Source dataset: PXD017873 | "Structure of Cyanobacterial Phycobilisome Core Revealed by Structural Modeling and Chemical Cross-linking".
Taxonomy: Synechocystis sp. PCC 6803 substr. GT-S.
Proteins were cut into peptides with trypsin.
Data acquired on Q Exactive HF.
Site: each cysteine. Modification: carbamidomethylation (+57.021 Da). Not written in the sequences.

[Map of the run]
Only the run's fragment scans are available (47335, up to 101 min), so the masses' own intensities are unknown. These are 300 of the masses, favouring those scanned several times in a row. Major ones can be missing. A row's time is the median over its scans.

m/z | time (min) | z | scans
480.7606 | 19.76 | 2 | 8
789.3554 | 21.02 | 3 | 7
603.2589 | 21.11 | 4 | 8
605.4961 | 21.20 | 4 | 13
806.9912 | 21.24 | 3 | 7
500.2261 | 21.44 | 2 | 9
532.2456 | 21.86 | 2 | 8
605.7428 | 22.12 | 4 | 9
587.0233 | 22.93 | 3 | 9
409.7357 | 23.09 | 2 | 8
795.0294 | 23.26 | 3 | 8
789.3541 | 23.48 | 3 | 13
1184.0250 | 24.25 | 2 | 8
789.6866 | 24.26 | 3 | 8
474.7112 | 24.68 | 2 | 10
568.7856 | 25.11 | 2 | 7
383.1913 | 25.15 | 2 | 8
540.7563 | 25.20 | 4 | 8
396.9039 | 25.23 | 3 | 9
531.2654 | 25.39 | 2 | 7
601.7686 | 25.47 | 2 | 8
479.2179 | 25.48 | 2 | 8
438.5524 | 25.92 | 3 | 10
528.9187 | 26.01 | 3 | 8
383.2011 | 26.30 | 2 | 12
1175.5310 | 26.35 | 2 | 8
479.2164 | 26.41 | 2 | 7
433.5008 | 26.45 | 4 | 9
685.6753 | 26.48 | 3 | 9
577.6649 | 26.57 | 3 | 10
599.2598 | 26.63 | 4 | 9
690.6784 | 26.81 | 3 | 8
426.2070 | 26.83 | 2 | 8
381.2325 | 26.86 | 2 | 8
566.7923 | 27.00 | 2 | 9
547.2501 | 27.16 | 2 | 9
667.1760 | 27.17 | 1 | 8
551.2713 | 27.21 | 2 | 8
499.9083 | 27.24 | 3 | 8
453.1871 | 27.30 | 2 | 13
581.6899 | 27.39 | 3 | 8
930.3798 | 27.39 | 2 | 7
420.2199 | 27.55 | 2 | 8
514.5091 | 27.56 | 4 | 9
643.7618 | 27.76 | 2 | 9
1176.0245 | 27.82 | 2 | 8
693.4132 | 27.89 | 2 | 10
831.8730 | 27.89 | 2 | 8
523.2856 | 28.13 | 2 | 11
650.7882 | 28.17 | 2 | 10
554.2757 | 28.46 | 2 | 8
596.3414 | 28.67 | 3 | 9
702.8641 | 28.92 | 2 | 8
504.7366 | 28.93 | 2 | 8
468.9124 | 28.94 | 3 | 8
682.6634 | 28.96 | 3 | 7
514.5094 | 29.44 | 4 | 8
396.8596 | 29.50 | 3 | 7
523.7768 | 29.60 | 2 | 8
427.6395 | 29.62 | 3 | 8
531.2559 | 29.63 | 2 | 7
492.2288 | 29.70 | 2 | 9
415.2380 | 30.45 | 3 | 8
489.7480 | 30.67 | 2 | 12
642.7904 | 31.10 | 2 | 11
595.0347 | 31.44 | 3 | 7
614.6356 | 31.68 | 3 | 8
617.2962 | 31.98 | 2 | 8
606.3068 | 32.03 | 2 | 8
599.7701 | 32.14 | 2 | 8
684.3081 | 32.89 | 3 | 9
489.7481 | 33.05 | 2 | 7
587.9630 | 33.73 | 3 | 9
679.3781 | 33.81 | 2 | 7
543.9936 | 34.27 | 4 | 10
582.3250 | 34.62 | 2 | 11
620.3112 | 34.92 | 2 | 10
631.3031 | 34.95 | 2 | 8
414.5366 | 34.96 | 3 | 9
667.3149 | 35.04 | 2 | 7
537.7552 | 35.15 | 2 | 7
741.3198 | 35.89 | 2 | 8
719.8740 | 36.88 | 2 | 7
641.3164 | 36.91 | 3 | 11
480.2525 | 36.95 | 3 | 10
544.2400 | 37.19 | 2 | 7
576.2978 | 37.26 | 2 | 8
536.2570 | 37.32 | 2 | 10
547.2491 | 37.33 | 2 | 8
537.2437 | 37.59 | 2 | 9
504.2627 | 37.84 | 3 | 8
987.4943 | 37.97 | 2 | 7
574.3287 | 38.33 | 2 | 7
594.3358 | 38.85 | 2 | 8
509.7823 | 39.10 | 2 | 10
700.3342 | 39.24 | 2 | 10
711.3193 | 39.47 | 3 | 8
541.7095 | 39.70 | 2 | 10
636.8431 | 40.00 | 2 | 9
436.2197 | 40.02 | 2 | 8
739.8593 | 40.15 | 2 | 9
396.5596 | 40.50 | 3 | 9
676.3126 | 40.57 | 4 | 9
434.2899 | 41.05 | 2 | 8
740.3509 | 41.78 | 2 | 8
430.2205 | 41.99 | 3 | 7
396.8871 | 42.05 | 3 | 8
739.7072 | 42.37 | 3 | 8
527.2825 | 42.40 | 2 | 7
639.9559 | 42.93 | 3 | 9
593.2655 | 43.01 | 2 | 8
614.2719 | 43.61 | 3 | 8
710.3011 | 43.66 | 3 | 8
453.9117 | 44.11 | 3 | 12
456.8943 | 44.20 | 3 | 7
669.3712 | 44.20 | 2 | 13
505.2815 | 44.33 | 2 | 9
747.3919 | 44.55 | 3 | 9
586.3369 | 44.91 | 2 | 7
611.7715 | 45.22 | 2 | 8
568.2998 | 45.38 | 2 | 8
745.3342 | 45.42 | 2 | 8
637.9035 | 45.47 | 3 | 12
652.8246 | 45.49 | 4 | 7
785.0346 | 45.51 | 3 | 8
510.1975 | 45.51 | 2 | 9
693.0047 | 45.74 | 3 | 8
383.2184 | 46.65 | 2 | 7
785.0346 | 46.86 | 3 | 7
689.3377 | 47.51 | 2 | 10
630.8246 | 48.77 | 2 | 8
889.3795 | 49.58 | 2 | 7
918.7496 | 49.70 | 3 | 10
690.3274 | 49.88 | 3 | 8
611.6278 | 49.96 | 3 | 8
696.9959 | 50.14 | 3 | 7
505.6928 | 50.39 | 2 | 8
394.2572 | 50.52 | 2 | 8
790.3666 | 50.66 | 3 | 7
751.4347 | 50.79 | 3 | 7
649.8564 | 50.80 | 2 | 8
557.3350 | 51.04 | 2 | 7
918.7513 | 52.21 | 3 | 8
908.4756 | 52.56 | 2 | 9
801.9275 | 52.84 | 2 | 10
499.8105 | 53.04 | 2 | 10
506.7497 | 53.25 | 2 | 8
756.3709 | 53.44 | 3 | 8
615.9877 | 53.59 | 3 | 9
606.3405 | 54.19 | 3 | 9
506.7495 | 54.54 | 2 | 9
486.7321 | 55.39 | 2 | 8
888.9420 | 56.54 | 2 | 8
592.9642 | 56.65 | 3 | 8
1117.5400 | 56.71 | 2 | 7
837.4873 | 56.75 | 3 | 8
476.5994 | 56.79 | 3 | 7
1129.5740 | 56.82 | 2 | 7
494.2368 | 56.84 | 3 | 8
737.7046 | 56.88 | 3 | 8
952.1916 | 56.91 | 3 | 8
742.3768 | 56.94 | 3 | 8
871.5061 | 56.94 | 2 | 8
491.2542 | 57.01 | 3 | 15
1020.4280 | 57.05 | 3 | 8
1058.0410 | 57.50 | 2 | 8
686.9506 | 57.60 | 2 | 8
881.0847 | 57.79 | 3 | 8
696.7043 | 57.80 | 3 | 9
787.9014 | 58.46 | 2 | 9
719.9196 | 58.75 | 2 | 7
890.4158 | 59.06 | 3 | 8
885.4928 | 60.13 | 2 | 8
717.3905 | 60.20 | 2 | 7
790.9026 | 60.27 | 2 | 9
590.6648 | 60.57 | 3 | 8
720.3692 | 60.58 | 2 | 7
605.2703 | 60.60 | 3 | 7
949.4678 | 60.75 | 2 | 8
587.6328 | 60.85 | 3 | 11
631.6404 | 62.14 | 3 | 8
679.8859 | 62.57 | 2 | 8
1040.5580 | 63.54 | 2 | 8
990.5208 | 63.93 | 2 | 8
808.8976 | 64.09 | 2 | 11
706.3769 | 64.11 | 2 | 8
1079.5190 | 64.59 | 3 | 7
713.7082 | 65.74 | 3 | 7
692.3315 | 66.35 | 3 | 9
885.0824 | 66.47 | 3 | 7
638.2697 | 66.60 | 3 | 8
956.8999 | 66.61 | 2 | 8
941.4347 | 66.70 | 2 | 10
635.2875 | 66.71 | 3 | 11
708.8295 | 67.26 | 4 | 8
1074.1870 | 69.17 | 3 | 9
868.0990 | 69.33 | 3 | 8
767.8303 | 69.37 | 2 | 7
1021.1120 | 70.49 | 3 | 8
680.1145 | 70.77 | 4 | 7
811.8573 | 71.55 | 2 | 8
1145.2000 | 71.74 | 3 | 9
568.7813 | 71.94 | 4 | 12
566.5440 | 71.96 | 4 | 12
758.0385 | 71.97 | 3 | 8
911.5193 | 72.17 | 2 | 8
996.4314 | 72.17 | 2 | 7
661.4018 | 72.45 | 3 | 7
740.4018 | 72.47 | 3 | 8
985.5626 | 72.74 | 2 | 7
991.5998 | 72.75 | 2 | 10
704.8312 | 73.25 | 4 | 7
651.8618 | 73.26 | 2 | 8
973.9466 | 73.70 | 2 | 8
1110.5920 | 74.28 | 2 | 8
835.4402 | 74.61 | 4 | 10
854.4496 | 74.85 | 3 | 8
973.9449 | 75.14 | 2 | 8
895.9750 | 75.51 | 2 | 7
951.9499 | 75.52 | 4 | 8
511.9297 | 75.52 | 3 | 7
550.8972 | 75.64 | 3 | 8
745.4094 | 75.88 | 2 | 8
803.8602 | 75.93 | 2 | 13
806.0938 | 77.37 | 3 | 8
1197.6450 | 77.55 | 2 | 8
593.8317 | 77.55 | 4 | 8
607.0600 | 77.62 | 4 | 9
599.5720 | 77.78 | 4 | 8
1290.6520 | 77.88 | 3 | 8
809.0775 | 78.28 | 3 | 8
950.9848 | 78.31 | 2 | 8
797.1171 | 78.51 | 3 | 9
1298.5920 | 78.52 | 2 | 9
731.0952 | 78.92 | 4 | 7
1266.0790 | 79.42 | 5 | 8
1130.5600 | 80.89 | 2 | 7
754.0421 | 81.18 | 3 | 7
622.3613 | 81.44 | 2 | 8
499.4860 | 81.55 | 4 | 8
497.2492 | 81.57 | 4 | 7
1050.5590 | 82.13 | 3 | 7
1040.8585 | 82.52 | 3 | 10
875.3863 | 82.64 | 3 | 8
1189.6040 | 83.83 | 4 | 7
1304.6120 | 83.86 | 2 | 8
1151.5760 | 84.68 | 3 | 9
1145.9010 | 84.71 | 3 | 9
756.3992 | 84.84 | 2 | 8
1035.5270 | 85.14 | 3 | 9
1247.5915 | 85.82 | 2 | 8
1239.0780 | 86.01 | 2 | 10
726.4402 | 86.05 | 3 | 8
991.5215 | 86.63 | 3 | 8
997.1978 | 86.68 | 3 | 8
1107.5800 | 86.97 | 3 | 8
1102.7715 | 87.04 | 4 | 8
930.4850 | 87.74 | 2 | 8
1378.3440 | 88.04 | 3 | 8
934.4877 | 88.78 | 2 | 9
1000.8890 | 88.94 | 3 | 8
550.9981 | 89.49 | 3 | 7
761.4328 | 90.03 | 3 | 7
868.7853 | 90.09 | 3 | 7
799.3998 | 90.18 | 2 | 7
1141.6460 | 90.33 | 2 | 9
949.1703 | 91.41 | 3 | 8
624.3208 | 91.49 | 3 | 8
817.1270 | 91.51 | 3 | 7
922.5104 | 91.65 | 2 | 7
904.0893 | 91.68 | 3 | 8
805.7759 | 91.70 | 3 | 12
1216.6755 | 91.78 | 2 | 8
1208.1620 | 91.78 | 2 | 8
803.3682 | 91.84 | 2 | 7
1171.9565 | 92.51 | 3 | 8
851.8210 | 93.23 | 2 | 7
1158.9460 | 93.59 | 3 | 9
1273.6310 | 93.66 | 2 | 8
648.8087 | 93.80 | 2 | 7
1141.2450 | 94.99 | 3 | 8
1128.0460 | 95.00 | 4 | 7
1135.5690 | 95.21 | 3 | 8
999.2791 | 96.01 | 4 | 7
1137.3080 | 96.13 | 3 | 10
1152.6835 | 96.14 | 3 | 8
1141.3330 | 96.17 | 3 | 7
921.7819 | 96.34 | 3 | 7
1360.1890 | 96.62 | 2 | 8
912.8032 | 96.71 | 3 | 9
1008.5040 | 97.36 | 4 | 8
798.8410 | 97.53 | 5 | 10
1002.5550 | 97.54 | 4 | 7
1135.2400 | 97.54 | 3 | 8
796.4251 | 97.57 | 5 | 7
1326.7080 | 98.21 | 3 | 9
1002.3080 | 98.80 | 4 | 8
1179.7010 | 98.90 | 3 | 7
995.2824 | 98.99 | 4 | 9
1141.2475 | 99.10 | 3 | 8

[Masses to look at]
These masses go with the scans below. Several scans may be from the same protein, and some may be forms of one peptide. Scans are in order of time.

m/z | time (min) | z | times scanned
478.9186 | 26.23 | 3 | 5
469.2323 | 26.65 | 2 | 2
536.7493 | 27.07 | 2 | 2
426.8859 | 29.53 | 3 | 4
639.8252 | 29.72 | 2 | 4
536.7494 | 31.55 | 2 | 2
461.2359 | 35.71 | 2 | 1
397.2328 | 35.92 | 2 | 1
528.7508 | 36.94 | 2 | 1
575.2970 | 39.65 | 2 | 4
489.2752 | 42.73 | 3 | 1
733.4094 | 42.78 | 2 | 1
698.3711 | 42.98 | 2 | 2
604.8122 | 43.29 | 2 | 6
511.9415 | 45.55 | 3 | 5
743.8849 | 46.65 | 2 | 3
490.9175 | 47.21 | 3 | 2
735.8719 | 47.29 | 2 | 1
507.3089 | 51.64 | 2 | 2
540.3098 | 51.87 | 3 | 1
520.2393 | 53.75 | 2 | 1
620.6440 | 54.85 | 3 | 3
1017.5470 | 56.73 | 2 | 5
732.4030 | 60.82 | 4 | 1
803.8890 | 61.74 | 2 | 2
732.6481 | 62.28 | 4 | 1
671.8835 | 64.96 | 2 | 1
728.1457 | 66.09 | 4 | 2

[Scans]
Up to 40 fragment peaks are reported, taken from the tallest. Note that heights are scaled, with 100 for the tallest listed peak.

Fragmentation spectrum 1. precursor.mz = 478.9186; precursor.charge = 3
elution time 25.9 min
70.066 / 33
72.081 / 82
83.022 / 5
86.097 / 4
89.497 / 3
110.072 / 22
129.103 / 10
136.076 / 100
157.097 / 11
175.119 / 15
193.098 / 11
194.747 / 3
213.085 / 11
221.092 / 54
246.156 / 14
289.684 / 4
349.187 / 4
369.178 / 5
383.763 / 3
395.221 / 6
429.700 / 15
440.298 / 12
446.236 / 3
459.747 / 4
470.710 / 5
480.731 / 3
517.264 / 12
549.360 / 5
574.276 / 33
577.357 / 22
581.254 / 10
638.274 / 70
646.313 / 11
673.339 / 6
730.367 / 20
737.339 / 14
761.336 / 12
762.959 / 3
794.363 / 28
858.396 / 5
Candidates, best first:
1. RLGIHPDEAAEAR: confident, 99%
Protein: Polyribonucleotide nucleotidyltransferase (pnp, P72659)
Ion assignments: 175.12 (y1), 246.16 (y2), 446.24 (y4), 646.31 (y6), 761.34 (y7), 858.40 (y8), 429.70 (y8^2+), 440.30 (b4), 577.36 (b5), 395.22 (b7^2+), 459.75 (b8^2+), 574.28 (y11-H2O^2+), 549.36 (a5), 70.07 (imm(P)), 86.10 (imm(L/I)), 110.07 (imm(H))

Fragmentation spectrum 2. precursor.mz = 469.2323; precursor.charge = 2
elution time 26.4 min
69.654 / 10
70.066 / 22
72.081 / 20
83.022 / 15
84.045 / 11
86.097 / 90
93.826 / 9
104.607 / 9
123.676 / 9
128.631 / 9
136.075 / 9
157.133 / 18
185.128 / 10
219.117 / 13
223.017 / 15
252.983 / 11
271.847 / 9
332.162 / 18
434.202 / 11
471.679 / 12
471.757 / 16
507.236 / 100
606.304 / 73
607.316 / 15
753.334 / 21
Candidates, best first:
1. LAM[+15.9949]VGGMSR: fairly confident, 90%
Protein: Acyl-[acyl-carrier-protein]--UDP-N-acetylglucosamine O-acyltransferase (lpxA, Q55746)
Ion assignments: 507.24 (y5), 606.30 (y6), 753.33 (y7), 185.13 (b2), 332.16 (b3), 157.13 (a2), 72.08 (imm(V)), 86.10 (imm(L/I))

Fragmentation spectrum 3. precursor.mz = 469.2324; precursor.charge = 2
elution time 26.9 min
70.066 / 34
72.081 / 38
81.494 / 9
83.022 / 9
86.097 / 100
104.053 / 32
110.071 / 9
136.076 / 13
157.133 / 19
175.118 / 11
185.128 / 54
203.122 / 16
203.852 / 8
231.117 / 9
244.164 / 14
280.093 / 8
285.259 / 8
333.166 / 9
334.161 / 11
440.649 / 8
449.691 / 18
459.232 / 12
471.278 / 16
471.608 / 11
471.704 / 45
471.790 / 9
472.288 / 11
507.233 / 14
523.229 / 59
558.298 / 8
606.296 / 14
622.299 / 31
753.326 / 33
Candidates, best first:
1. LAMVGGM[+15.9949]SR: fairly confident, 90%
2. LAM[+15.9949]VGGMSR: doubtful, 10%
Protein: Acyl-[acyl-carrier-protein]--UDP-N-acetylglucosamine O-acyltransferase (lpxA, Q55746)
Ion assignments for the first candidate: 175.12 (y1), 523.23 (y5), 622.30 (y6), 185.13 (b2), 459.23 (y5-CH4SO), 558.30 (y6-CH4SO), 157.13 (a2), 203.12 (int MV-CO), 231.12 (int MV), 72.08 (imm(V)), 86.10 (imm(L/I)), 104.05 (imm(M))

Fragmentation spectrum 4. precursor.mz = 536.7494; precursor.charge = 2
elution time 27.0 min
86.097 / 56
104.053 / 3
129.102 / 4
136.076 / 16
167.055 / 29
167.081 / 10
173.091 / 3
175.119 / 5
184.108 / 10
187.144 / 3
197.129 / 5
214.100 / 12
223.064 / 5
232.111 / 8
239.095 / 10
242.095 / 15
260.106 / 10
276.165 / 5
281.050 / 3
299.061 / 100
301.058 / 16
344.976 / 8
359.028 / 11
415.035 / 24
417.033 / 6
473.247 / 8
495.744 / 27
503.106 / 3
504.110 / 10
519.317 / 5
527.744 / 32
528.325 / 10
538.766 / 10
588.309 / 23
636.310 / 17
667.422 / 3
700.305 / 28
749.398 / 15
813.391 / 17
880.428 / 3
Candidates, best first:
1. QMIYNM[+15.9949]TR: confident, 99%
Protein: Polyribonucleotide nucleotidyltransferase (pnp, P72659)
Ion assignments: 175.12 (y1), 276.17 (y2), 700.31 (y5), 813.39 (y6), 260.11 (b2), 473.25 (y4-CH4SO), 636.31 (y5-CH4SO), 880.43 (y7-CH4SO), 242.10 (b2-H2O), 232.11 (a2), 527.74 (p-H2O^2+), 86.10 (imm(L/I)), 104.05 (imm(M)), 136.08 (imm(Y))

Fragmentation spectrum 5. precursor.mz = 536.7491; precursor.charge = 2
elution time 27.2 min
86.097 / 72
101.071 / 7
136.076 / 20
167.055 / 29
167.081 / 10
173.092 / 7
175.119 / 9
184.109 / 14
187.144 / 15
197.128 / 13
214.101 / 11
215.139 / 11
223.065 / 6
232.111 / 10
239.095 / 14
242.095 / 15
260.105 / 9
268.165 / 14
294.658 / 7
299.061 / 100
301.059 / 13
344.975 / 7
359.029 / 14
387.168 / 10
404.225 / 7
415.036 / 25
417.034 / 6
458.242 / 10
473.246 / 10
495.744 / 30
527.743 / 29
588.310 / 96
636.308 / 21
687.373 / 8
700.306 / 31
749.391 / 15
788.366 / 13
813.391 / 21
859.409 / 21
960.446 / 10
The same precursor as scan 4 and at about the same time. The peaks in common include that scan's b2, y1, y5 and y6.
Candidates, best first:
1. QMIYNM[+15.9949]TR: fairly confident, 90%
Protein: Polyribonucleotide nucleotidyltransferase (pnp, P72659)
Ion assignments: 175.12 (y1), 700.31 (y5), 813.39 (y6), 260.11 (b2), 473.25 (y4-CH4SO), 636.31 (y5-CH4SO), 749.39 (y6-CH4SO), 242.10 (b2-H2O), 101.07 (a1), 232.11 (a2), 527.74 (p-H2O^2+), 86.10 (imm(L/I)), 136.08 (imm(Y))

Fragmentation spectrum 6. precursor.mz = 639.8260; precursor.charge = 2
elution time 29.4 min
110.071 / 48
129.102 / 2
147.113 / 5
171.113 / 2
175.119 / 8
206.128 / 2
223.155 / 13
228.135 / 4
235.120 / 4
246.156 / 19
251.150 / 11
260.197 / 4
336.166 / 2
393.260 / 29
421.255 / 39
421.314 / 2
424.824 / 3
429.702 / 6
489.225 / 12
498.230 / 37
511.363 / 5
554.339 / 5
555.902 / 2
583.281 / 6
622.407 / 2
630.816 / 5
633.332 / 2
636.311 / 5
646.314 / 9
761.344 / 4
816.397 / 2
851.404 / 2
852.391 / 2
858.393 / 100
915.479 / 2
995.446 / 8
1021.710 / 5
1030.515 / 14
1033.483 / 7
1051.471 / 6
Relative to scan 1, this peptide measures about 156.10 Da lighter. Recurring here: scan 1's y1, y2, y6, y7, y8 and y8^2+. Shifted by that mass: that scan's b5 to 421.26 (b4 here).
Candidates, best first:
1. LGIHPDEAAEAR: confident, 99%
Protein: Polyribonucleotide nucleotidyltransferase (pnp, P72659)
Ion assignments: 175.12 (y1), 246.16 (y2), 646.31 (y6), 761.34 (y7), 858.39 (y8), 429.70 (y8^2+), 995.45 (y9), 498.23 (y9^2+), 583.28 (y11^2+), 171.11 (b2), 421.26 (b4), 633.33 (b6), 1033.48 (b10), 489.23 (y9-H2O^2+), 393.26 (a4), 630.82 (p-H2O^2+), 223.16 (int IH-CO), 235.12 (int HP), 251.15 (int IH), 110.07 (imm(H))

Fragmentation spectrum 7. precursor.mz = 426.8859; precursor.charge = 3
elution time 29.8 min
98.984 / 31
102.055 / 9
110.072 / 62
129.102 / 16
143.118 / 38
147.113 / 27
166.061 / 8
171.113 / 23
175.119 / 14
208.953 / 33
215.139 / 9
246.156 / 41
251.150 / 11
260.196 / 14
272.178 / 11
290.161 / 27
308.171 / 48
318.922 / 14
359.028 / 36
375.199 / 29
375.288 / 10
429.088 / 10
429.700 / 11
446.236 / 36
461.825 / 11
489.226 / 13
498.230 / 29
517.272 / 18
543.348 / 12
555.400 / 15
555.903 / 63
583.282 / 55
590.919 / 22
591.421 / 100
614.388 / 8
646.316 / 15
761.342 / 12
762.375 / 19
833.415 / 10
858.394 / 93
Same neutral mass as scan 6, in a different charge state and at about the same time. Shared peaks include that scan's y1, y2, y6, y7, y8, y8^2+, y9^2+ and y11^2+.
Candidates, best first:
1. LGIHPDEAAEAR: confident, 99%
Protein: Polyribonucleotide nucleotidyltransferase (pnp, P72659)
Ion assignments: 175.12 (y1), 246.16 (y2), 375.20 (y3), 446.24 (y4), 517.27 (y5), 646.32 (y6), 761.34 (y7), 858.39 (y8), 429.70 (y8^2+), 498.23 (y9^2+), 583.28 (y11^2+), 171.11 (b2), 762.38 (b7), 833.42 (b8), 489.23 (y9-H2O^2+), 143.12 (a2), 251.15 (int IH), 308.17 (int GIH), 102.06 (imm(E)), 110.07 (imm(H))

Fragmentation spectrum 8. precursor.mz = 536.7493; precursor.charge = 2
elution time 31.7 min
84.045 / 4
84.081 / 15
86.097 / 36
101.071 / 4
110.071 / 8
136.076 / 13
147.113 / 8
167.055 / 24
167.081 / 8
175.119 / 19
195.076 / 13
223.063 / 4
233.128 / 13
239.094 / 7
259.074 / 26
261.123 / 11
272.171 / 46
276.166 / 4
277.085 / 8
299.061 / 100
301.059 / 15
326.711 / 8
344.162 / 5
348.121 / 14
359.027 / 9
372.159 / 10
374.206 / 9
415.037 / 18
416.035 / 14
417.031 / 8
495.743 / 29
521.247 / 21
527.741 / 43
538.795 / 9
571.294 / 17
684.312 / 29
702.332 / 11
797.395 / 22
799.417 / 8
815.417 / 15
Candidates, best first:
1. QM[+15.9949]IYNMTR: confident, 99%
Protein: Polyribonucleotide nucleotidyltransferase (pnp, P72659)
Ion assignments: 175.12 (y1), 276.17 (y2), 521.25 (y4), 684.31 (y5), 797.40 (y6), 259.07 (b2-NH3), 372.16 (b3-NH3), 101.07 (a1), 527.74 (p-H2O^2+), 84.05 (imm(Q-NH3)), 86.10 (imm(L/I)), 136.08 (imm(Y))

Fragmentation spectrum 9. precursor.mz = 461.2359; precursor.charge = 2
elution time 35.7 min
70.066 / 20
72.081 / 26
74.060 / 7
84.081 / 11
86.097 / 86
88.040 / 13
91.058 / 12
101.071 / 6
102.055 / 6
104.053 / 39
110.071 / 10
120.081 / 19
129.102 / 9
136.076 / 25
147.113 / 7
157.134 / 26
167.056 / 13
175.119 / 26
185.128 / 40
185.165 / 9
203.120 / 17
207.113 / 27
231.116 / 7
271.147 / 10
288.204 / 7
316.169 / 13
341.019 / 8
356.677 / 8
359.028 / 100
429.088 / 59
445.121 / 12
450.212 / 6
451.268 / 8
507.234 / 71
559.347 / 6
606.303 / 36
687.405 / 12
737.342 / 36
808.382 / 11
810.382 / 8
Against scan 2, the neutral mass is about 15.99 Da lighter. The peaks in common include that scan's b2, y5 and y6. Moved by the same mass: scan 2's b3 to 316.17, y7 to 737.34.
Candidates, best first:
1. LAMVGGMSR: confident, 99%
Protein: Acyl-[acyl-carrier-protein]--UDP-N-acetylglucosamine O-acyltransferase (lpxA, Q55746)
Ion assignments: 175.12 (y1), 450.21 (y4), 507.23 (y5), 606.30 (y6), 737.34 (y7), 808.38 (y8), 185.13 (b2), 316.17 (b3), 157.13 (a2), 203.12 (int MV-CO), 231.12 (int MV), 72.08 (imm(V)), 86.10 (imm(L/I)), 104.05 (imm(M))

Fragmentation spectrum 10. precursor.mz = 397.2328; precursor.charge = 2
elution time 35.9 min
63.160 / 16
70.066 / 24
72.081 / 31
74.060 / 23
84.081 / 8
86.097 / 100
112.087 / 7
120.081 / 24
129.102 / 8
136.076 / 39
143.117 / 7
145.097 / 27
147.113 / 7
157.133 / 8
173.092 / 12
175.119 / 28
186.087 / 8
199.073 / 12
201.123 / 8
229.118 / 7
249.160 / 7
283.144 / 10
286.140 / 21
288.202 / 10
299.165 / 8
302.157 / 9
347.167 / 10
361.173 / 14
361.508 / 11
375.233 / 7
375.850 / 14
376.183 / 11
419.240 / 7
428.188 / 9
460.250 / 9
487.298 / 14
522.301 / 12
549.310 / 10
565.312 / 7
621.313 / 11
Candidates, best first: not identified

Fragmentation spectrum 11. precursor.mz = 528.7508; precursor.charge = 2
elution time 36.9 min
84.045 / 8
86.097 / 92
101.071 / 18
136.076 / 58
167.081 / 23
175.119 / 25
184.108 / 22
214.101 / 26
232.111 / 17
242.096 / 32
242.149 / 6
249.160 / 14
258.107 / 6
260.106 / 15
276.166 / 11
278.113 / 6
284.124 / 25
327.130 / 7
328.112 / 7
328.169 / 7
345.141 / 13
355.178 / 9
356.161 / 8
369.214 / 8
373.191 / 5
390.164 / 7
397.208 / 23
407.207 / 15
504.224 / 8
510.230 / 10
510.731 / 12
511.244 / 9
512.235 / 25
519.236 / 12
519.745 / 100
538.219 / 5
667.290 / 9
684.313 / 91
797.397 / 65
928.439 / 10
Against scan 5, this peptide measures about 16.00 Da lighter. The peaks in common include that scan's b2 and y1. Moved by the same mass: scan 5's y5 to 684.31, y6 to 797.40.
Candidates, best first:
1. QMIYNMTR: confident, 99%
Protein: Polyribonucleotide nucleotidyltransferase (pnp, P72659)
Ion assignments: 175.12 (y1), 276.17 (y2), 407.21 (y3), 684.31 (y5), 797.40 (y6), 928.44 (y7), 260.11 (b2), 373.19 (b3), 504.22 (y4-NH3), 667.29 (y5-NH3), 242.10 (b2-H2O), 355.18 (b3-H2O), 356.16 (b3-NH3), 101.07 (a1), 232.11 (a2), 519.75 (p-H2O^2+), 278.11 (int YN), 84.05 (imm(Q-NH3)), 86.10 (imm(L/I)), 136.08 (imm(Y))

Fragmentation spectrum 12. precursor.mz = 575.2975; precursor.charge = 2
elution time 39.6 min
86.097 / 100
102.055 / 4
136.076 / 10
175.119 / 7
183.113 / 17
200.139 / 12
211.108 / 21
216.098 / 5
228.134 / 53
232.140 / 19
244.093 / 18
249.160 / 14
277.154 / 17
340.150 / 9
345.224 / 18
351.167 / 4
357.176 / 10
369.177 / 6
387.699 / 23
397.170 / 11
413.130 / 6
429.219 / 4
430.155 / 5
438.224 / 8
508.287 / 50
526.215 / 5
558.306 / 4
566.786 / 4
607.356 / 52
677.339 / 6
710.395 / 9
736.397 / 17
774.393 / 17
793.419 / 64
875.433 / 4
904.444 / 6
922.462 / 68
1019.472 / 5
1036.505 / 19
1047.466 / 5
Candidates, best first:
1. LNEGEVYLGR: confident, 99%
Protein: Polyribonucleotide nucleotidyltransferase (pnp, P72659)
Ion assignments: 175.12 (y1), 232.14 (y2), 345.22 (y3), 508.29 (y4), 607.36 (y5), 736.40 (y6), 793.42 (y7), 922.46 (y8), 1036.51 (y9), 228.13 (b2), 357.18 (b3), 904.44 (y8-H2O), 1019.47 (y9-NH3), 211.11 (b2-NH3), 340.15 (b3-NH3), 397.17 (b4-NH3), 526.22 (b5-NH3), 200.14 (a2), 566.79 (p-NH3^2+), 216.10 (int NE-CO), 244.09 (int NE), 249.16 (int YL-CO), 277.15 (int YL), 430.16 (int NEGE), 86.10 (imm(L/I)), 102.06 (imm(E)), 136.08 (imm(Y))

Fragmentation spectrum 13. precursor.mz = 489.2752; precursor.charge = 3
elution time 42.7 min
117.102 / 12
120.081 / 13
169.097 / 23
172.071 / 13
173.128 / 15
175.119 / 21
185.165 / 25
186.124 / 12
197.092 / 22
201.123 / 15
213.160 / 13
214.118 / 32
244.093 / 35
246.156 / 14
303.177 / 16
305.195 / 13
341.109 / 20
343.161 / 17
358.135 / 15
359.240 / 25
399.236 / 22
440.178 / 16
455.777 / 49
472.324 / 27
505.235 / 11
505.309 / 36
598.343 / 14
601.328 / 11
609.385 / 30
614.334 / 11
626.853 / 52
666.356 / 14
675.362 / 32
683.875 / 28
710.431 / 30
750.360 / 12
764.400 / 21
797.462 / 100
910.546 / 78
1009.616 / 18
Candidates, best first:
1. VNGGEVLSTHIIAR: confident, 99%
Protein: Carboxysome shell protein CcmK2 (ccmK2, P72761)
Ion assignments: 175.12 (y1), 246.16 (y2), 359.24 (y3), 472.32 (y4), 609.39 (y5), 305.20 (y5^2+), 710.43 (y6), 797.46 (y7), 399.24 (y7^2+), 910.55 (y8), 455.78 (y8^2+), 1009.62 (y9), 505.31 (y9^2+), 598.34 (y11^2+), 626.85 (y12^2+), 683.88 (y13^2+), 214.12 (b2), 675.36 (y13-NH3^2+), 197.09 (b2-NH3), 440.18 (b5-NH3), 186.12 (a2), 172.07 (int NG), 173.13 (int LS-CO), 185.17 (int VL-CO), 201.12 (int LS), 213.16 (int VL), 244.09 (int GGE), 343.16 (int GGEV), 358.14 (int NGGE)

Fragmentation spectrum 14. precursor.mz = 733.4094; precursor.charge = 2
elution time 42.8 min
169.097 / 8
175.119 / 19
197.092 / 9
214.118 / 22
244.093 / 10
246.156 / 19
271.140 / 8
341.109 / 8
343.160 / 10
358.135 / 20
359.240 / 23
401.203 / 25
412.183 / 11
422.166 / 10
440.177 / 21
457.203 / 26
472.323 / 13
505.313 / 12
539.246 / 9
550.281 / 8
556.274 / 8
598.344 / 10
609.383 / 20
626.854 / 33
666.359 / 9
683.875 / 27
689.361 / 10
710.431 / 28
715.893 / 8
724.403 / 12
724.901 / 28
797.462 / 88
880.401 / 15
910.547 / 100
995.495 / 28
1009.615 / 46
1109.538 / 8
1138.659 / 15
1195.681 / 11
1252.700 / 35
The same neutral mass as scan 13, at another charge and at about the same time. Shared peaks include that scan's y6, y7, y8, y9, y9^2+, y11^2+, y12^2+ and y13^2+.
Candidates, best first:
1. VNGGEVLSTHIIAR: confident, 99%
Protein: Carboxysome shell protein CcmK2 (ccmK2, P72761)
Ion assignments: 175.12 (y1), 246.16 (y2), 359.24 (y3), 472.32 (y4), 609.38 (y5), 710.43 (y6), 797.46 (y7), 910.55 (y8), 1009.62 (y9), 505.31 (y9^2+), 1138.66 (y10), 1195.68 (y11), 598.34 (y11^2+), 1252.70 (y12), 626.85 (y12^2+), 683.88 (y13^2+), 214.12 (b2), 271.14 (b3), 457.20 (b5), 556.27 (b6), 197.09 (b2-NH3), 440.18 (b5-NH3), 539.25 (b6-NH3), 724.40 (p-H2O^2+), 724.90 (p-NH3^2+), 244.09 (int GGE), 343.16 (int GGEV), 358.14 (int NGGE)

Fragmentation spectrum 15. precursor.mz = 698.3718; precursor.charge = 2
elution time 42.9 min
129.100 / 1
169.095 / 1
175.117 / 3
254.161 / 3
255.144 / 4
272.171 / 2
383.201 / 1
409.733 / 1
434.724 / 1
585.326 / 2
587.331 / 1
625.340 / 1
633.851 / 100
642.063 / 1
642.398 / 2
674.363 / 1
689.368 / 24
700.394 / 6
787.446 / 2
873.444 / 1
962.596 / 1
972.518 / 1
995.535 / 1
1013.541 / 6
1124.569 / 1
Candidates, best first:
1. EPRPELSPFAPR: confident, 99%
Protein: Polyribonucleotide nucleotidyltransferase (pnp, P72659)
Ion assignments: 175.12 (y1), 272.17 (y2), 587.33 (y5), 674.36 (y6), 787.45 (y7), 1013.54 (y9), 585.33 (y10^2+), 633.85 (y11^2+), 383.20 (b3), 1124.57 (b10), 254.16 (y2-H2O), 255.14 (y2-NH3), 995.54 (y9-H2O), 625.34 (y11-NH3^2+), 689.37 (p-H2O^2+)

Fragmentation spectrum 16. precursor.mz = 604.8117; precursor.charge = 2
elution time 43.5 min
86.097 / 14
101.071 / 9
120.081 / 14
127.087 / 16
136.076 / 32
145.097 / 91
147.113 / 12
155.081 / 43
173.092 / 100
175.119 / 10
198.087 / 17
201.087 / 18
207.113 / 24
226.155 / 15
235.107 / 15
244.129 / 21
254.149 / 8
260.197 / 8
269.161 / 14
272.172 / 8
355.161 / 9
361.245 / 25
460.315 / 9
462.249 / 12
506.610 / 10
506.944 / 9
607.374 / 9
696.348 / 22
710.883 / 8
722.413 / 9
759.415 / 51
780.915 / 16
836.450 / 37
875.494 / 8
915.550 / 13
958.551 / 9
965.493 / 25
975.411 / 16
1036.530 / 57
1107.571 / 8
Candidates, best first:
1. TAAENDFVTLK: confident, 99%
Protein: Keratin, type II cytoskeletal 2 epidermal (KRT2, P35908, Homo sapiens) (or a close relative), a common contaminant
Ion assignments: 147.11 (y1), 260.20 (y2), 361.25 (y3), 460.32 (y4), 722.41 (y6), 836.45 (y7), 965.49 (y8), 1036.53 (y9), 1107.57 (y10), 173.09 (b2), 244.13 (b3), 155.08 (b2-H2O), 355.16 (b4-H2O), 145.10 (a2), 201.09 (int AE), 86.10 (imm(L/I)), 120.08 (imm(F))

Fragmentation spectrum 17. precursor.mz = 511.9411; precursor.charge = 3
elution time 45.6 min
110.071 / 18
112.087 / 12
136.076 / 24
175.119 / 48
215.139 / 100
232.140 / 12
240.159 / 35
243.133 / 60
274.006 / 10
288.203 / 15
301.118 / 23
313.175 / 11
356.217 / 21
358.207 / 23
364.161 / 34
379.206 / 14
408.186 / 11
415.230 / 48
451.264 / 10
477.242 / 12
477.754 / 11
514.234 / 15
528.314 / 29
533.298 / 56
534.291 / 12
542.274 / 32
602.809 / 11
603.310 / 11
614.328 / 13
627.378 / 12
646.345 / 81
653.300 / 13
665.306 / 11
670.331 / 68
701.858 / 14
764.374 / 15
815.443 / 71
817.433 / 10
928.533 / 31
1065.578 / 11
Candidates, best first:
1. IEPEHIGMVIGPGGK: confident, 99%
Protein: Polyribonucleotide nucleotidyltransferase (pnp, P72659)
Ion assignments: 358.21 (y4), 415.23 (y5), 528.31 (y6), 627.38 (y7), 815.44 (y9), 928.53 (y10), 1065.58 (y11), 533.30 (y11^2+), 646.35 (y13^2+), 243.13 (b2), 701.86 (y14-H2O^2+), 215.14 (a2), 364.16 (int PEH), 477.24 (int PEHI), 665.31 (int PEHIGM), 110.07 (imm(H))

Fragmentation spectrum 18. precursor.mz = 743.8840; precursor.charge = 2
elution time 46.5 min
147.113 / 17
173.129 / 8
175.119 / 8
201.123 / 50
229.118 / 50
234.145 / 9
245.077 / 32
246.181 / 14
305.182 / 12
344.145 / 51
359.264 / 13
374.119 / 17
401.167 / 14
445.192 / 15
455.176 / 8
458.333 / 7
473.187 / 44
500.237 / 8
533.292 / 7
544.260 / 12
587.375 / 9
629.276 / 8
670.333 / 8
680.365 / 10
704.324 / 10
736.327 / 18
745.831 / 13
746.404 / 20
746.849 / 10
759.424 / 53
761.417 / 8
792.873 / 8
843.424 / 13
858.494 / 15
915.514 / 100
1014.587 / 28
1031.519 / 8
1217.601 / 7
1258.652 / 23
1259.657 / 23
Candidates, best first:
1. VEDEVGVGDEVIVK: confident, 99%
Protein: Polyribonucleotide nucleotidyltransferase (pnp, P72659)
Ion assignments: 147.11 (y1), 246.18 (y2), 359.26 (y3), 458.33 (y4), 587.38 (y5), 759.42 (y7), 858.49 (y8), 915.51 (y9), 1014.59 (y10), 1258.65 (y12), 229.12 (b2), 344.15 (b3), 473.19 (b4), 629.28 (b6), 455.18 (b4-H2O), 201.12 (a2), 445.19 (a4), 245.08 (int ED), 374.12 (int EDE), 401.17 (int DEVG), 1259.66 (y12 isotope)

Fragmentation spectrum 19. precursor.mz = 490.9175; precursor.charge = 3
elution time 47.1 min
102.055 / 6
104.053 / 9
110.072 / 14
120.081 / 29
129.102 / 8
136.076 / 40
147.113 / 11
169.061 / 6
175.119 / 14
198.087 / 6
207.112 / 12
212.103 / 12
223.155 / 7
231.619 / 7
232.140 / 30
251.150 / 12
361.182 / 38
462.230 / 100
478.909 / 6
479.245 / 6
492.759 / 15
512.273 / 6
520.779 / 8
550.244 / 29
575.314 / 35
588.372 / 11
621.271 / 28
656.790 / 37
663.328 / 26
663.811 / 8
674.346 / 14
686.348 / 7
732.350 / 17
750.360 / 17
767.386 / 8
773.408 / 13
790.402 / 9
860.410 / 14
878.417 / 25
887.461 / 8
Candidates, best first:
1. EGMIHISQLTEGR: confident, 99%
Protein: Polyribonucleotide nucleotidyltransferase (pnp, P72659)
Ion assignments: 175.12 (y1), 232.14 (y2), 361.18 (y3), 462.23 (y4), 231.62 (y4^2+), 575.31 (y5), 790.40 (y7), 520.78 (y9^2+), 686.35 (y6-NH3), 169.06 (b2-H2O), 550.24 (b5-H2O), 663.33 (b6-H2O), 750.36 (b7-H2O), 878.42 (b8-H2O), 102.06 (a1), 223.16 (int IH-CO), 251.15 (int IH), 104.05 (imm(M)), 110.07 (imm(H))

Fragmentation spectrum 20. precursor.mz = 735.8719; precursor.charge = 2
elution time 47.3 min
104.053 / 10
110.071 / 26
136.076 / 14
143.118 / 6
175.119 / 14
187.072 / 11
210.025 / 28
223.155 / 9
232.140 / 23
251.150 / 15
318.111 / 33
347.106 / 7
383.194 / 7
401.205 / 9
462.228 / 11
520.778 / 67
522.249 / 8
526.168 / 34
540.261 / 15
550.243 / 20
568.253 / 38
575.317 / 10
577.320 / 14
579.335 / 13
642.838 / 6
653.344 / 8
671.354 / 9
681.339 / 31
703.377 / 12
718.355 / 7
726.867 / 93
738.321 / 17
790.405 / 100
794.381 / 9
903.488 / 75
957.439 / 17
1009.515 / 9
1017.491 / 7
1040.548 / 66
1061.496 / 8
Same neutral mass as scan 19, in a different charge state and at about the same time. Shared peaks include that scan's y1, y2, y4, y5, y7 and y9^2+.
Candidates, best first:
1. EGMIHISQLTEGR: confident, 99%
Protein: Polyribonucleotide nucleotidyltransferase (pnp, P72659)
Ion assignments: 175.12 (y1), 232.14 (y2), 462.23 (y4), 575.32 (y5), 703.38 (y6), 790.41 (y7), 903.49 (y8), 1040.55 (y9), 520.78 (y9^2+), 577.32 (y10^2+), 642.84 (y11^2+), 671.35 (y12^2+), 187.07 (b2), 318.11 (b3), 568.25 (b5), 681.34 (b6), 1009.52 (b9), 550.24 (b5-H2O), 540.26 (a5), 653.34 (a6), 726.87 (p-H2O^2+), 223.16 (int IH-CO), 251.15 (int IH), 401.21 (int LTEG), 104.05 (imm(M)), 110.07 (imm(H))

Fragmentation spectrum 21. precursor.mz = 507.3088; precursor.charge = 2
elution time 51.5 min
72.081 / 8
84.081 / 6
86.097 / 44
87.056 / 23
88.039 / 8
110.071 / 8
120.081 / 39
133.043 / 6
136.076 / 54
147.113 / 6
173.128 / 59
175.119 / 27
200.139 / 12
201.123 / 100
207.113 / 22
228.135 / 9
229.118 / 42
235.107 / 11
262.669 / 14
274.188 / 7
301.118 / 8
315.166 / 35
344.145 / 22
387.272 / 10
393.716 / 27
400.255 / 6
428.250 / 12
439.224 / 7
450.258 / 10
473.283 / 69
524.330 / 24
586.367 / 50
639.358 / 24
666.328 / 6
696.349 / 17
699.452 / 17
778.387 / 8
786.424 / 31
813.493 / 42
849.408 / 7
Candidates, best first:
1. SLNLIGLQR: confident, 99%
Protein: Acyl-[acyl-carrier-protein]--UDP-N-acetylglucosamine O-acyltransferase (lpxA, Q55746)
Ion assignments: 175.12 (y1), 473.28 (y4), 586.37 (y5), 699.45 (y6), 813.49 (y7), 201.12 (b2), 315.17 (b3), 428.25 (b4), 173.13 (a2), 400.26 (a4), 200.14 (int LN-CO), 228.14 (int LN), 86.10 (imm(L/I)), 87.06 (imm(N))

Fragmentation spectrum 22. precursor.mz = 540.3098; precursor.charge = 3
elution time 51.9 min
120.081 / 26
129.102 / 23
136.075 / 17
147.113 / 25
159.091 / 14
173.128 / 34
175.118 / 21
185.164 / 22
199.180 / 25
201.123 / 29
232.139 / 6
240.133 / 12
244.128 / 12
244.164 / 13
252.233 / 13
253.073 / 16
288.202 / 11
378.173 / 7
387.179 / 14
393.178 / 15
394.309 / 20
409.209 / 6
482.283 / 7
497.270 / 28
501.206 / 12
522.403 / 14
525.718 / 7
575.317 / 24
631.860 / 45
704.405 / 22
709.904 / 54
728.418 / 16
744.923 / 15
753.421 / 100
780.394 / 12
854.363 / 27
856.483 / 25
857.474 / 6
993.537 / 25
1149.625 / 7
Candidates, best first:
1. ISGVLGVHQFVHIGR: confident, 99%
Protein: Acyl-[acyl-carrier-protein]--UDP-N-acetylglucosamine O-acyltransferase (lpxA, Q55746)
Ion assignments: 175.12 (y1), 232.14 (y2), 482.28 (y4), 728.42 (y6), 856.48 (y7), 993.54 (y8), 497.27 (y8^2+), 1149.63 (y10), 575.32 (y10^2+), 631.86 (y11^2+), 709.90 (y13^2+), 753.42 (y14^2+), 201.12 (b2), 240.13 (b3-H2O), 173.13 (a2), 244.13 (int SGV), 120.08 (imm(F))

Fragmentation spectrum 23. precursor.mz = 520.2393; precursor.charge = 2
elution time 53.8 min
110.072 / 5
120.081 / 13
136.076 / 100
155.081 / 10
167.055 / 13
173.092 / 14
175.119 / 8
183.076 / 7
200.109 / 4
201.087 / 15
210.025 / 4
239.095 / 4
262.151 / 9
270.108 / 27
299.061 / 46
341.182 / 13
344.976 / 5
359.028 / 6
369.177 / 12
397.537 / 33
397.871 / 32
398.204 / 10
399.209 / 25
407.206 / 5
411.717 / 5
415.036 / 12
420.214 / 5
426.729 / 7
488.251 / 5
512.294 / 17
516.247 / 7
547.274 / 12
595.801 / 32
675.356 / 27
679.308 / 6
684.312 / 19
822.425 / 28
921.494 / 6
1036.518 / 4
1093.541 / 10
Relative to scan 11, the neutral mass is about 17.02 Da lighter. Recurring here: scan 11's y1, y3 and y5.
Candidates, best first:
1. [-17.0265]-QMIYNMTR: confident, 98%
Protein: Polyribonucleotide nucleotidyltransferase (pnp, P72659)
Ion assignments: 175.12 (y1), 407.21 (y3), 684.31 (y5), 399.21 (y6^2+), 136.08 (imm(Y))

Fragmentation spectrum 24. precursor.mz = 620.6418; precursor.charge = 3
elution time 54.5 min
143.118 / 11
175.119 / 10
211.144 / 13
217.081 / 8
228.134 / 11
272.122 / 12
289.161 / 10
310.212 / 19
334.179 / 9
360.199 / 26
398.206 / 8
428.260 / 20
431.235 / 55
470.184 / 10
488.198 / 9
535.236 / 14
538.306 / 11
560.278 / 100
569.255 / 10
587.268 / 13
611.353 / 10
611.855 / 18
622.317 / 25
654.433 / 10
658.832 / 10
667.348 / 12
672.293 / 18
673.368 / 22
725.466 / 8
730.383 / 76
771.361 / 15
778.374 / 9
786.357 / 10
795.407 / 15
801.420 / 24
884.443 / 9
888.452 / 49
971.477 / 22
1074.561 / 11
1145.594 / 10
Candidates, best first:
1. GDVSEVQASVSAGIEAANR: confident, 99%
Protein: Carboxysome shell protein CcmK2 (ccmK2, P72761)
Ion assignments: 175.12 (y1), 289.16 (y2), 360.20 (y3), 431.24 (y4), 560.28 (y5), 673.37 (y6), 730.38 (y7), 801.42 (y8), 888.45 (y9), 1074.56 (y11), 1145.59 (y12), 272.12 (b3), 488.20 (b5), 587.27 (b6), 786.36 (b8), 470.18 (b5-H2O), 569.26 (b6-H2O), 217.08 (int SE), 228.13 (int VQ)

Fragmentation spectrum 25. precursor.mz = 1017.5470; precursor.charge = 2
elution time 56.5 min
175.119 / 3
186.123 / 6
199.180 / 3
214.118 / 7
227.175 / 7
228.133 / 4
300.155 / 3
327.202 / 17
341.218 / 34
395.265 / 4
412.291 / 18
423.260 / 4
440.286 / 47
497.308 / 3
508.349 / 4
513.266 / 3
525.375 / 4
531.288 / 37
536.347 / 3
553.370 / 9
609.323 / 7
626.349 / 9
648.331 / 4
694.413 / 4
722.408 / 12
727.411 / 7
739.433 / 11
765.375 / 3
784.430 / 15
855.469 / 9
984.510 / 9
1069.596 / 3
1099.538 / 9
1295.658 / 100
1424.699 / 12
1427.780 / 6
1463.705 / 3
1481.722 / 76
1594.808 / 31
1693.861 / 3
Candidates, best first: none found

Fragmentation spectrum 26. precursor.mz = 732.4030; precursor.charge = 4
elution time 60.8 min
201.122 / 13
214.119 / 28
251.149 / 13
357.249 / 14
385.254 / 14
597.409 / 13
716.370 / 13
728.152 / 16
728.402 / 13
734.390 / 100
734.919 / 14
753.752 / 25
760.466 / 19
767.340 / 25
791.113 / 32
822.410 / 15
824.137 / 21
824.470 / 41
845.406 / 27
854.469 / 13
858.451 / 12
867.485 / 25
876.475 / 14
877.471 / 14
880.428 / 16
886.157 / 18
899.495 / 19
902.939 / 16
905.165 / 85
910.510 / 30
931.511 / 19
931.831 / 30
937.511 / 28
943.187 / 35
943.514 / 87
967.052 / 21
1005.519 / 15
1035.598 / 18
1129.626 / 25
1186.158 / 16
Against scan 13, this peptide measures about 1460.78 Da heavier. The peaks in common include that scan's b2. Shifted by that mass, divided by the ion's charge: that scan's y5^2+ to 1035.60 (y17^2+ here), y7^2+ to 1129.63 (y19^2+ here), y8^2+ to 1186.16 (y20^2+ here).
Candidates, best first:
1. VNGGEVLSTHIIARPHENLEYVLPIR: fairly confident, 90%
Protein: Carboxysome shell protein CcmK2 (ccmK2, P72761)
Ion assignments: 385.25 (y3), 597.41 (y5), 760.47 (y6), 910.51 (y15^2+), 967.05 (y16^2+), 1035.60 (y17^2+), 1129.63 (y19^2+), 1186.16 (y20^2+), 791.11 (y20^3+), 824.14 (y21^3+), 886.16 (y23^3+), 905.17 (y24^3+), 943.19 (y25^3+), 214.12 (b2), 728.15 (p-NH3^4+), 728.40 (p-NH3^4+ isotope), 824.47 (y21^3+ isotope), 943.51 (y25^3+ isotope)

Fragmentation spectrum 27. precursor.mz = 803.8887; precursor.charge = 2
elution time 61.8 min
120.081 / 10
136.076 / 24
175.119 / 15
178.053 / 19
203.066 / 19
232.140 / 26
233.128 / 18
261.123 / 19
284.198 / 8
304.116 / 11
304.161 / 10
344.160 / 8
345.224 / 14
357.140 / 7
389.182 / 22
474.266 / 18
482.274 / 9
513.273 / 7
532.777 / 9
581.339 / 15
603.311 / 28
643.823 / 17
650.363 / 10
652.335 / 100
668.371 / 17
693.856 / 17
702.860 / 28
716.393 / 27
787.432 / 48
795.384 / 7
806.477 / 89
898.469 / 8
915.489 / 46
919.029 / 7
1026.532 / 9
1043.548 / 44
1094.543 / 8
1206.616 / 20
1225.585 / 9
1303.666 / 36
Candidates, best first:
1. SDTPYQQALEELGR: confident, 99%
Protein: Acyl-[acyl-carrier-protein]--UDP-N-acetylglucosamine O-acyltransferase (lpxA, Q55746)
Ion assignments: 175.12 (y1), 232.14 (y2), 345.22 (y3), 474.27 (y4), 603.31 (y5), 716.39 (y6), 787.43 (y7), 915.49 (y8), 1043.55 (y9), 1206.62 (y10), 1303.67 (y11), 652.34 (y11^2+), 702.86 (y12^2+), 203.07 (b2), 304.12 (b3), 898.47 (y8-NH3), 513.27 (y9-H2O^2+), 643.82 (y11-NH3^2+), 693.86 (y12-H2O^2+), 233.13 (int PY-CO), 261.12 (int PY), 389.18 (int PYQ), 136.08 (imm(Y))

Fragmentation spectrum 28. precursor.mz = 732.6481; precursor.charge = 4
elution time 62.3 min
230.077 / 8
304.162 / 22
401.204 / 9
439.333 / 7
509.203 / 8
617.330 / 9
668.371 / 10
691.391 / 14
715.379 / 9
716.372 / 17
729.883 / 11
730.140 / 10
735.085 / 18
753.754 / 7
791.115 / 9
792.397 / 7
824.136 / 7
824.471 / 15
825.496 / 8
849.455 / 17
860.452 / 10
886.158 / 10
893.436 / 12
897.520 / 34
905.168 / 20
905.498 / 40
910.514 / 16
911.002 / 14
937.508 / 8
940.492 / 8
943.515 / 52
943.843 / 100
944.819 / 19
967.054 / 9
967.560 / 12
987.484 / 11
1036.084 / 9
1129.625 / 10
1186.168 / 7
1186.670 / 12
Candidates, best first:
1. VN[+0.9840]GGEVLSTHIIARPHENLEYVLPIR: tentative, 45%
Protein: Carboxysome shell protein CcmK2 (ccmK2, P72761), if the peptide is right
Ion assignments: 910.51 (y15^2+), 967.05 (y16^2+), 1129.63 (y19^2+), 1186.17 (y20^2+), 791.12 (y20^3+), 824.14 (y21^3+), 886.16 (y23^3+), 905.17 (y24^3+), 943.52 (y25^3+), 230.08 (int N[+0.9840]GG), 824.47 (y21^3+ isotope), 905.50 (y24^3+ isotope), 943.84 (y25^3+ isotope), 967.56 (y16^2+ isotope), 1186.67 (y20^2+ isotope)

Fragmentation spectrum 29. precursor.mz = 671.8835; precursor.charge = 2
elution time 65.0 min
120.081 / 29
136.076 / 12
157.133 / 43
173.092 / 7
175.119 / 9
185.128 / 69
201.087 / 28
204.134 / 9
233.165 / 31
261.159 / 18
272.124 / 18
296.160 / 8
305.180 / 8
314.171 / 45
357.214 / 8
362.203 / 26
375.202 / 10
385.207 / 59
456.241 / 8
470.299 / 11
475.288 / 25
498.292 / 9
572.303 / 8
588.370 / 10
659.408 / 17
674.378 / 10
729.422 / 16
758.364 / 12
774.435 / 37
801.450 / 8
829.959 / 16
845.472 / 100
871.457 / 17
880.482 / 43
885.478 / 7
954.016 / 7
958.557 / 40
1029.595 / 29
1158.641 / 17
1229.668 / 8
Candidates, best first:
1. LAEAIADAILGTGK: confident, 99%
Protein: Probable dihydroneopterin aldolase (folB, P74342)
Ion assignments: 204.13 (y2), 305.18 (y3), 362.20 (y4), 475.29 (y5), 588.37 (y6), 659.41 (y7), 774.44 (y8), 845.47 (y9), 958.56 (y10), 1029.60 (y11), 1158.64 (y12), 1229.67 (y13), 185.13 (b2), 314.17 (b3), 385.21 (b4), 498.29 (b5), 296.16 (b3-H2O), 157.13 (a2), 357.21 (a4), 470.30 (a5), 173.09 (int AE-CO), 201.09 (int AE), 272.12 (int AEA)

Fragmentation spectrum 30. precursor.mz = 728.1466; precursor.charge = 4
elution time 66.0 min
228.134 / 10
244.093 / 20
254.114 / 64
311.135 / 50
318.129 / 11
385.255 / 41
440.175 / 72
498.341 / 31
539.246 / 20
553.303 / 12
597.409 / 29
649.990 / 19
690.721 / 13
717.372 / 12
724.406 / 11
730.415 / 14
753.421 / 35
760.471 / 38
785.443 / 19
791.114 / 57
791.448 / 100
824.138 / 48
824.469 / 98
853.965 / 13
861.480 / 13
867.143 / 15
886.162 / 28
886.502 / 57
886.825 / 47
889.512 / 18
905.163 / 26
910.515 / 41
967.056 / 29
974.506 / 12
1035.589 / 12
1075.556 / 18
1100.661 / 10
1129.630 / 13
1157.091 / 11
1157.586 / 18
Compared with scan 26, this peptide measures about 17.03 Da lighter. Shared peaks include scan 26's y15^2+, y16^2+, y17^2+, y19^2+, y20^3+, y21^3+, y23^3+ and y24^3+.
Candidates, best first:
1. VN[-17.0265]GGEVLSTHIIARPHENLEYVLPIR: leaning, 70%
Protein: Carboxysome shell protein CcmK2 (ccmK2, P72761), if the peptide is right
Ion assignments: 385.26 (y3), 498.34 (y4), 597.41 (y5), 760.47 (y6), 889.51 (y7), 853.97 (y14^2+), 910.52 (y15^2+), 967.06 (y16^2+), 1035.59 (y17^2+), 690.72 (y17^3+), 724.41 (y18^3+), 1129.63 (y19^2+), 753.42 (y19^3+), 791.11 (y20^3+), 824.14 (y21^3+), 867.14 (y22^3+), 886.16 (y23^3+), 905.16 (y24^3+), 254.11 (b3), 311.14 (b4), 440.18 (b5), 539.25 (b6), 1075.56 (b20^2+), 717.37 (b20^3+), 1157.09 (b21^2+), 228.13 (int NL), 244.09 (int EN), 791.45 (y20^3+ isotope), 824.47 (y21^3+ isotope), 886.50 (y23^3+ isotope), 1157.59 (b21^2+ isotope)

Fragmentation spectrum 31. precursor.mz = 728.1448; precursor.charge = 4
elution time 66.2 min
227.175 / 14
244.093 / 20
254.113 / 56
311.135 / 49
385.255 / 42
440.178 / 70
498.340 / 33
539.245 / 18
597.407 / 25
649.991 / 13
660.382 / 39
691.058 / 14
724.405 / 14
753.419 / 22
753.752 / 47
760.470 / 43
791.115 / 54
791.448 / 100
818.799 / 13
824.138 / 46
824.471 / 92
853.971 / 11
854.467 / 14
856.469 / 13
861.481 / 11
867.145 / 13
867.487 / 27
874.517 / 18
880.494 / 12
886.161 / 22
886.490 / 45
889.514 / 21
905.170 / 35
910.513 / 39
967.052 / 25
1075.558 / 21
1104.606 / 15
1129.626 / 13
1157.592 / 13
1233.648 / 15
Against scan 26, the neutral mass is about 17.03 Da lighter. Shared peaks include scan 26's y6, y15^2+, y16^2+, y19^2+, y20^3+, y21^3+, y23^3+ and y24^3+.
Candidates, best first:
1. VN[-17.0265]GGEVLSTHIIARPHENLEYVLPIR: leaning, 70%
Protein: Carboxysome shell protein CcmK2 (ccmK2, P72761), if the peptide is right
Ion assignments: 385.26 (y3), 498.34 (y4), 597.41 (y5), 760.47 (y6), 889.51 (y7), 853.97 (y14^2+), 910.51 (y15^2+), 967.05 (y16^2+), 724.41 (y18^3+), 1129.63 (y19^2+), 753.42 (y19^3+), 791.12 (y20^3+), 824.14 (y21^3+), 867.15 (y22^3+), 886.16 (y23^3+), 905.17 (y24^3+), 254.11 (b3), 311.14 (b4), 440.18 (b5), 539.25 (b6), 1075.56 (b20^2+), 227.18 (int II), 244.09 (int EN), 753.75 (y19^3+ isotope), 791.45 (y20^3+ isotope), 824.47 (y21^3+ isotope), 854.47 (y14^2+ isotope), 867.49 (y22^3+ isotope), 886.49 (y23^3+ isotope)

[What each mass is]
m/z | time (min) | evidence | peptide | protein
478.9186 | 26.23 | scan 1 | RLGIHPDEAAEAR | pnp
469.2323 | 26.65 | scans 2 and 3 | LAM[+15.9949]VGGMSR | lpxA
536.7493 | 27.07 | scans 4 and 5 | QMIYNM[+15.9949]TR | pnp
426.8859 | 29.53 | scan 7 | LGIHPDEAAEAR | pnp
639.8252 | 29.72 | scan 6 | LGIHPDEAAEAR | pnp
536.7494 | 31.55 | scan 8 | QM[+15.9949]IYNMTR | pnp
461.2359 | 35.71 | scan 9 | LAMVGGMSR | lpxA
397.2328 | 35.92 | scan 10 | unlabelled | -
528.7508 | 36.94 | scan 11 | QMIYNMTR | pnp
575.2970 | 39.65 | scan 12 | LNEGEVYLGR | pnp
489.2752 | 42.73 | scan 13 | VNGGEVLSTHIIAR | ccmK2
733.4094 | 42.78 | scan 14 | VNGGEVLSTHIIAR | ccmK2
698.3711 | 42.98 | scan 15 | EPRPELSPFAPR | pnp
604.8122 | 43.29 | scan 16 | TAAENDFVTLK | KRT2 of Homo sapiens (or a close relative), a contaminant
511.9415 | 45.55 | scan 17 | IEPEHIGMVIGPGGK | pnp
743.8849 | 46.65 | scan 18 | VEDEVGVGDEVIVK | pnp
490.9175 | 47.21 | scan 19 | EGMIHISQLTEGR | pnp
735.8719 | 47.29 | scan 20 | EGMIHISQLTEGR | pnp
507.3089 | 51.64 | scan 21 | SLNLIGLQR | lpxA
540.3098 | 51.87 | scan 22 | ISGVLGVHQFVHIGR | lpxA
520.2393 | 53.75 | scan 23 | [-17.0265]-QMIYNMTR | pnp
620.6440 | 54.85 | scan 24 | GDVSEVQASVSAGIEAANR | ccmK2
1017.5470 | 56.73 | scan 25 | unlabelled | -
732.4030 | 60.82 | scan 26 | VNGGEVLSTHIIARPHENLEYVLPIR | ccmK2
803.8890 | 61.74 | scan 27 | SDTPYQQALEELGR | lpxA
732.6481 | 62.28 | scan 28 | VN[+0.9840]GGEVLSTHIIARPHENLEYVLPIR (only a guess) | ccmK2, if the peptide is right
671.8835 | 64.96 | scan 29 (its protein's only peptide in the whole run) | LAEAIADAILGTGK | folB (rests on one peptide)
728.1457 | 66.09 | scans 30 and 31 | VN[-17.0265]GGEVLSTHIIARPHENLEYVLPIR (uncertain) | ccmK2, if the peptide is right

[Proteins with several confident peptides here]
- Scans 1, 4, 5, 6, 7, 8, 11, 12, 15, 17, 18, 19, 20 and 23: 8 peptides of Polyribonucleotide nucleotidyltransferase (pnp, P72659). These scans cover residues 554-565, 571-585, 621-628, 630-639, 657-669, 673-686 and 700-712 of its 718 residues.
- Scans 2, 3, 9, 21, 22 and 27: 4 peptides of Acyl-[acyl-carrier-protein]--UDP-N-acetylglucosamine O-acyltransferase (lpxA, Q55746). These scans cover residues 160-183, 203-211 and 232-245 of its 276 residues.
- Scans 13, 14, 24 and 26: 3 peptides of Carboxysome shell protein CcmK2 (ccmK2, P72761). These scans cover residues 48-92 of its 103 residues. Scans 28, 30 and 31 may belong here too.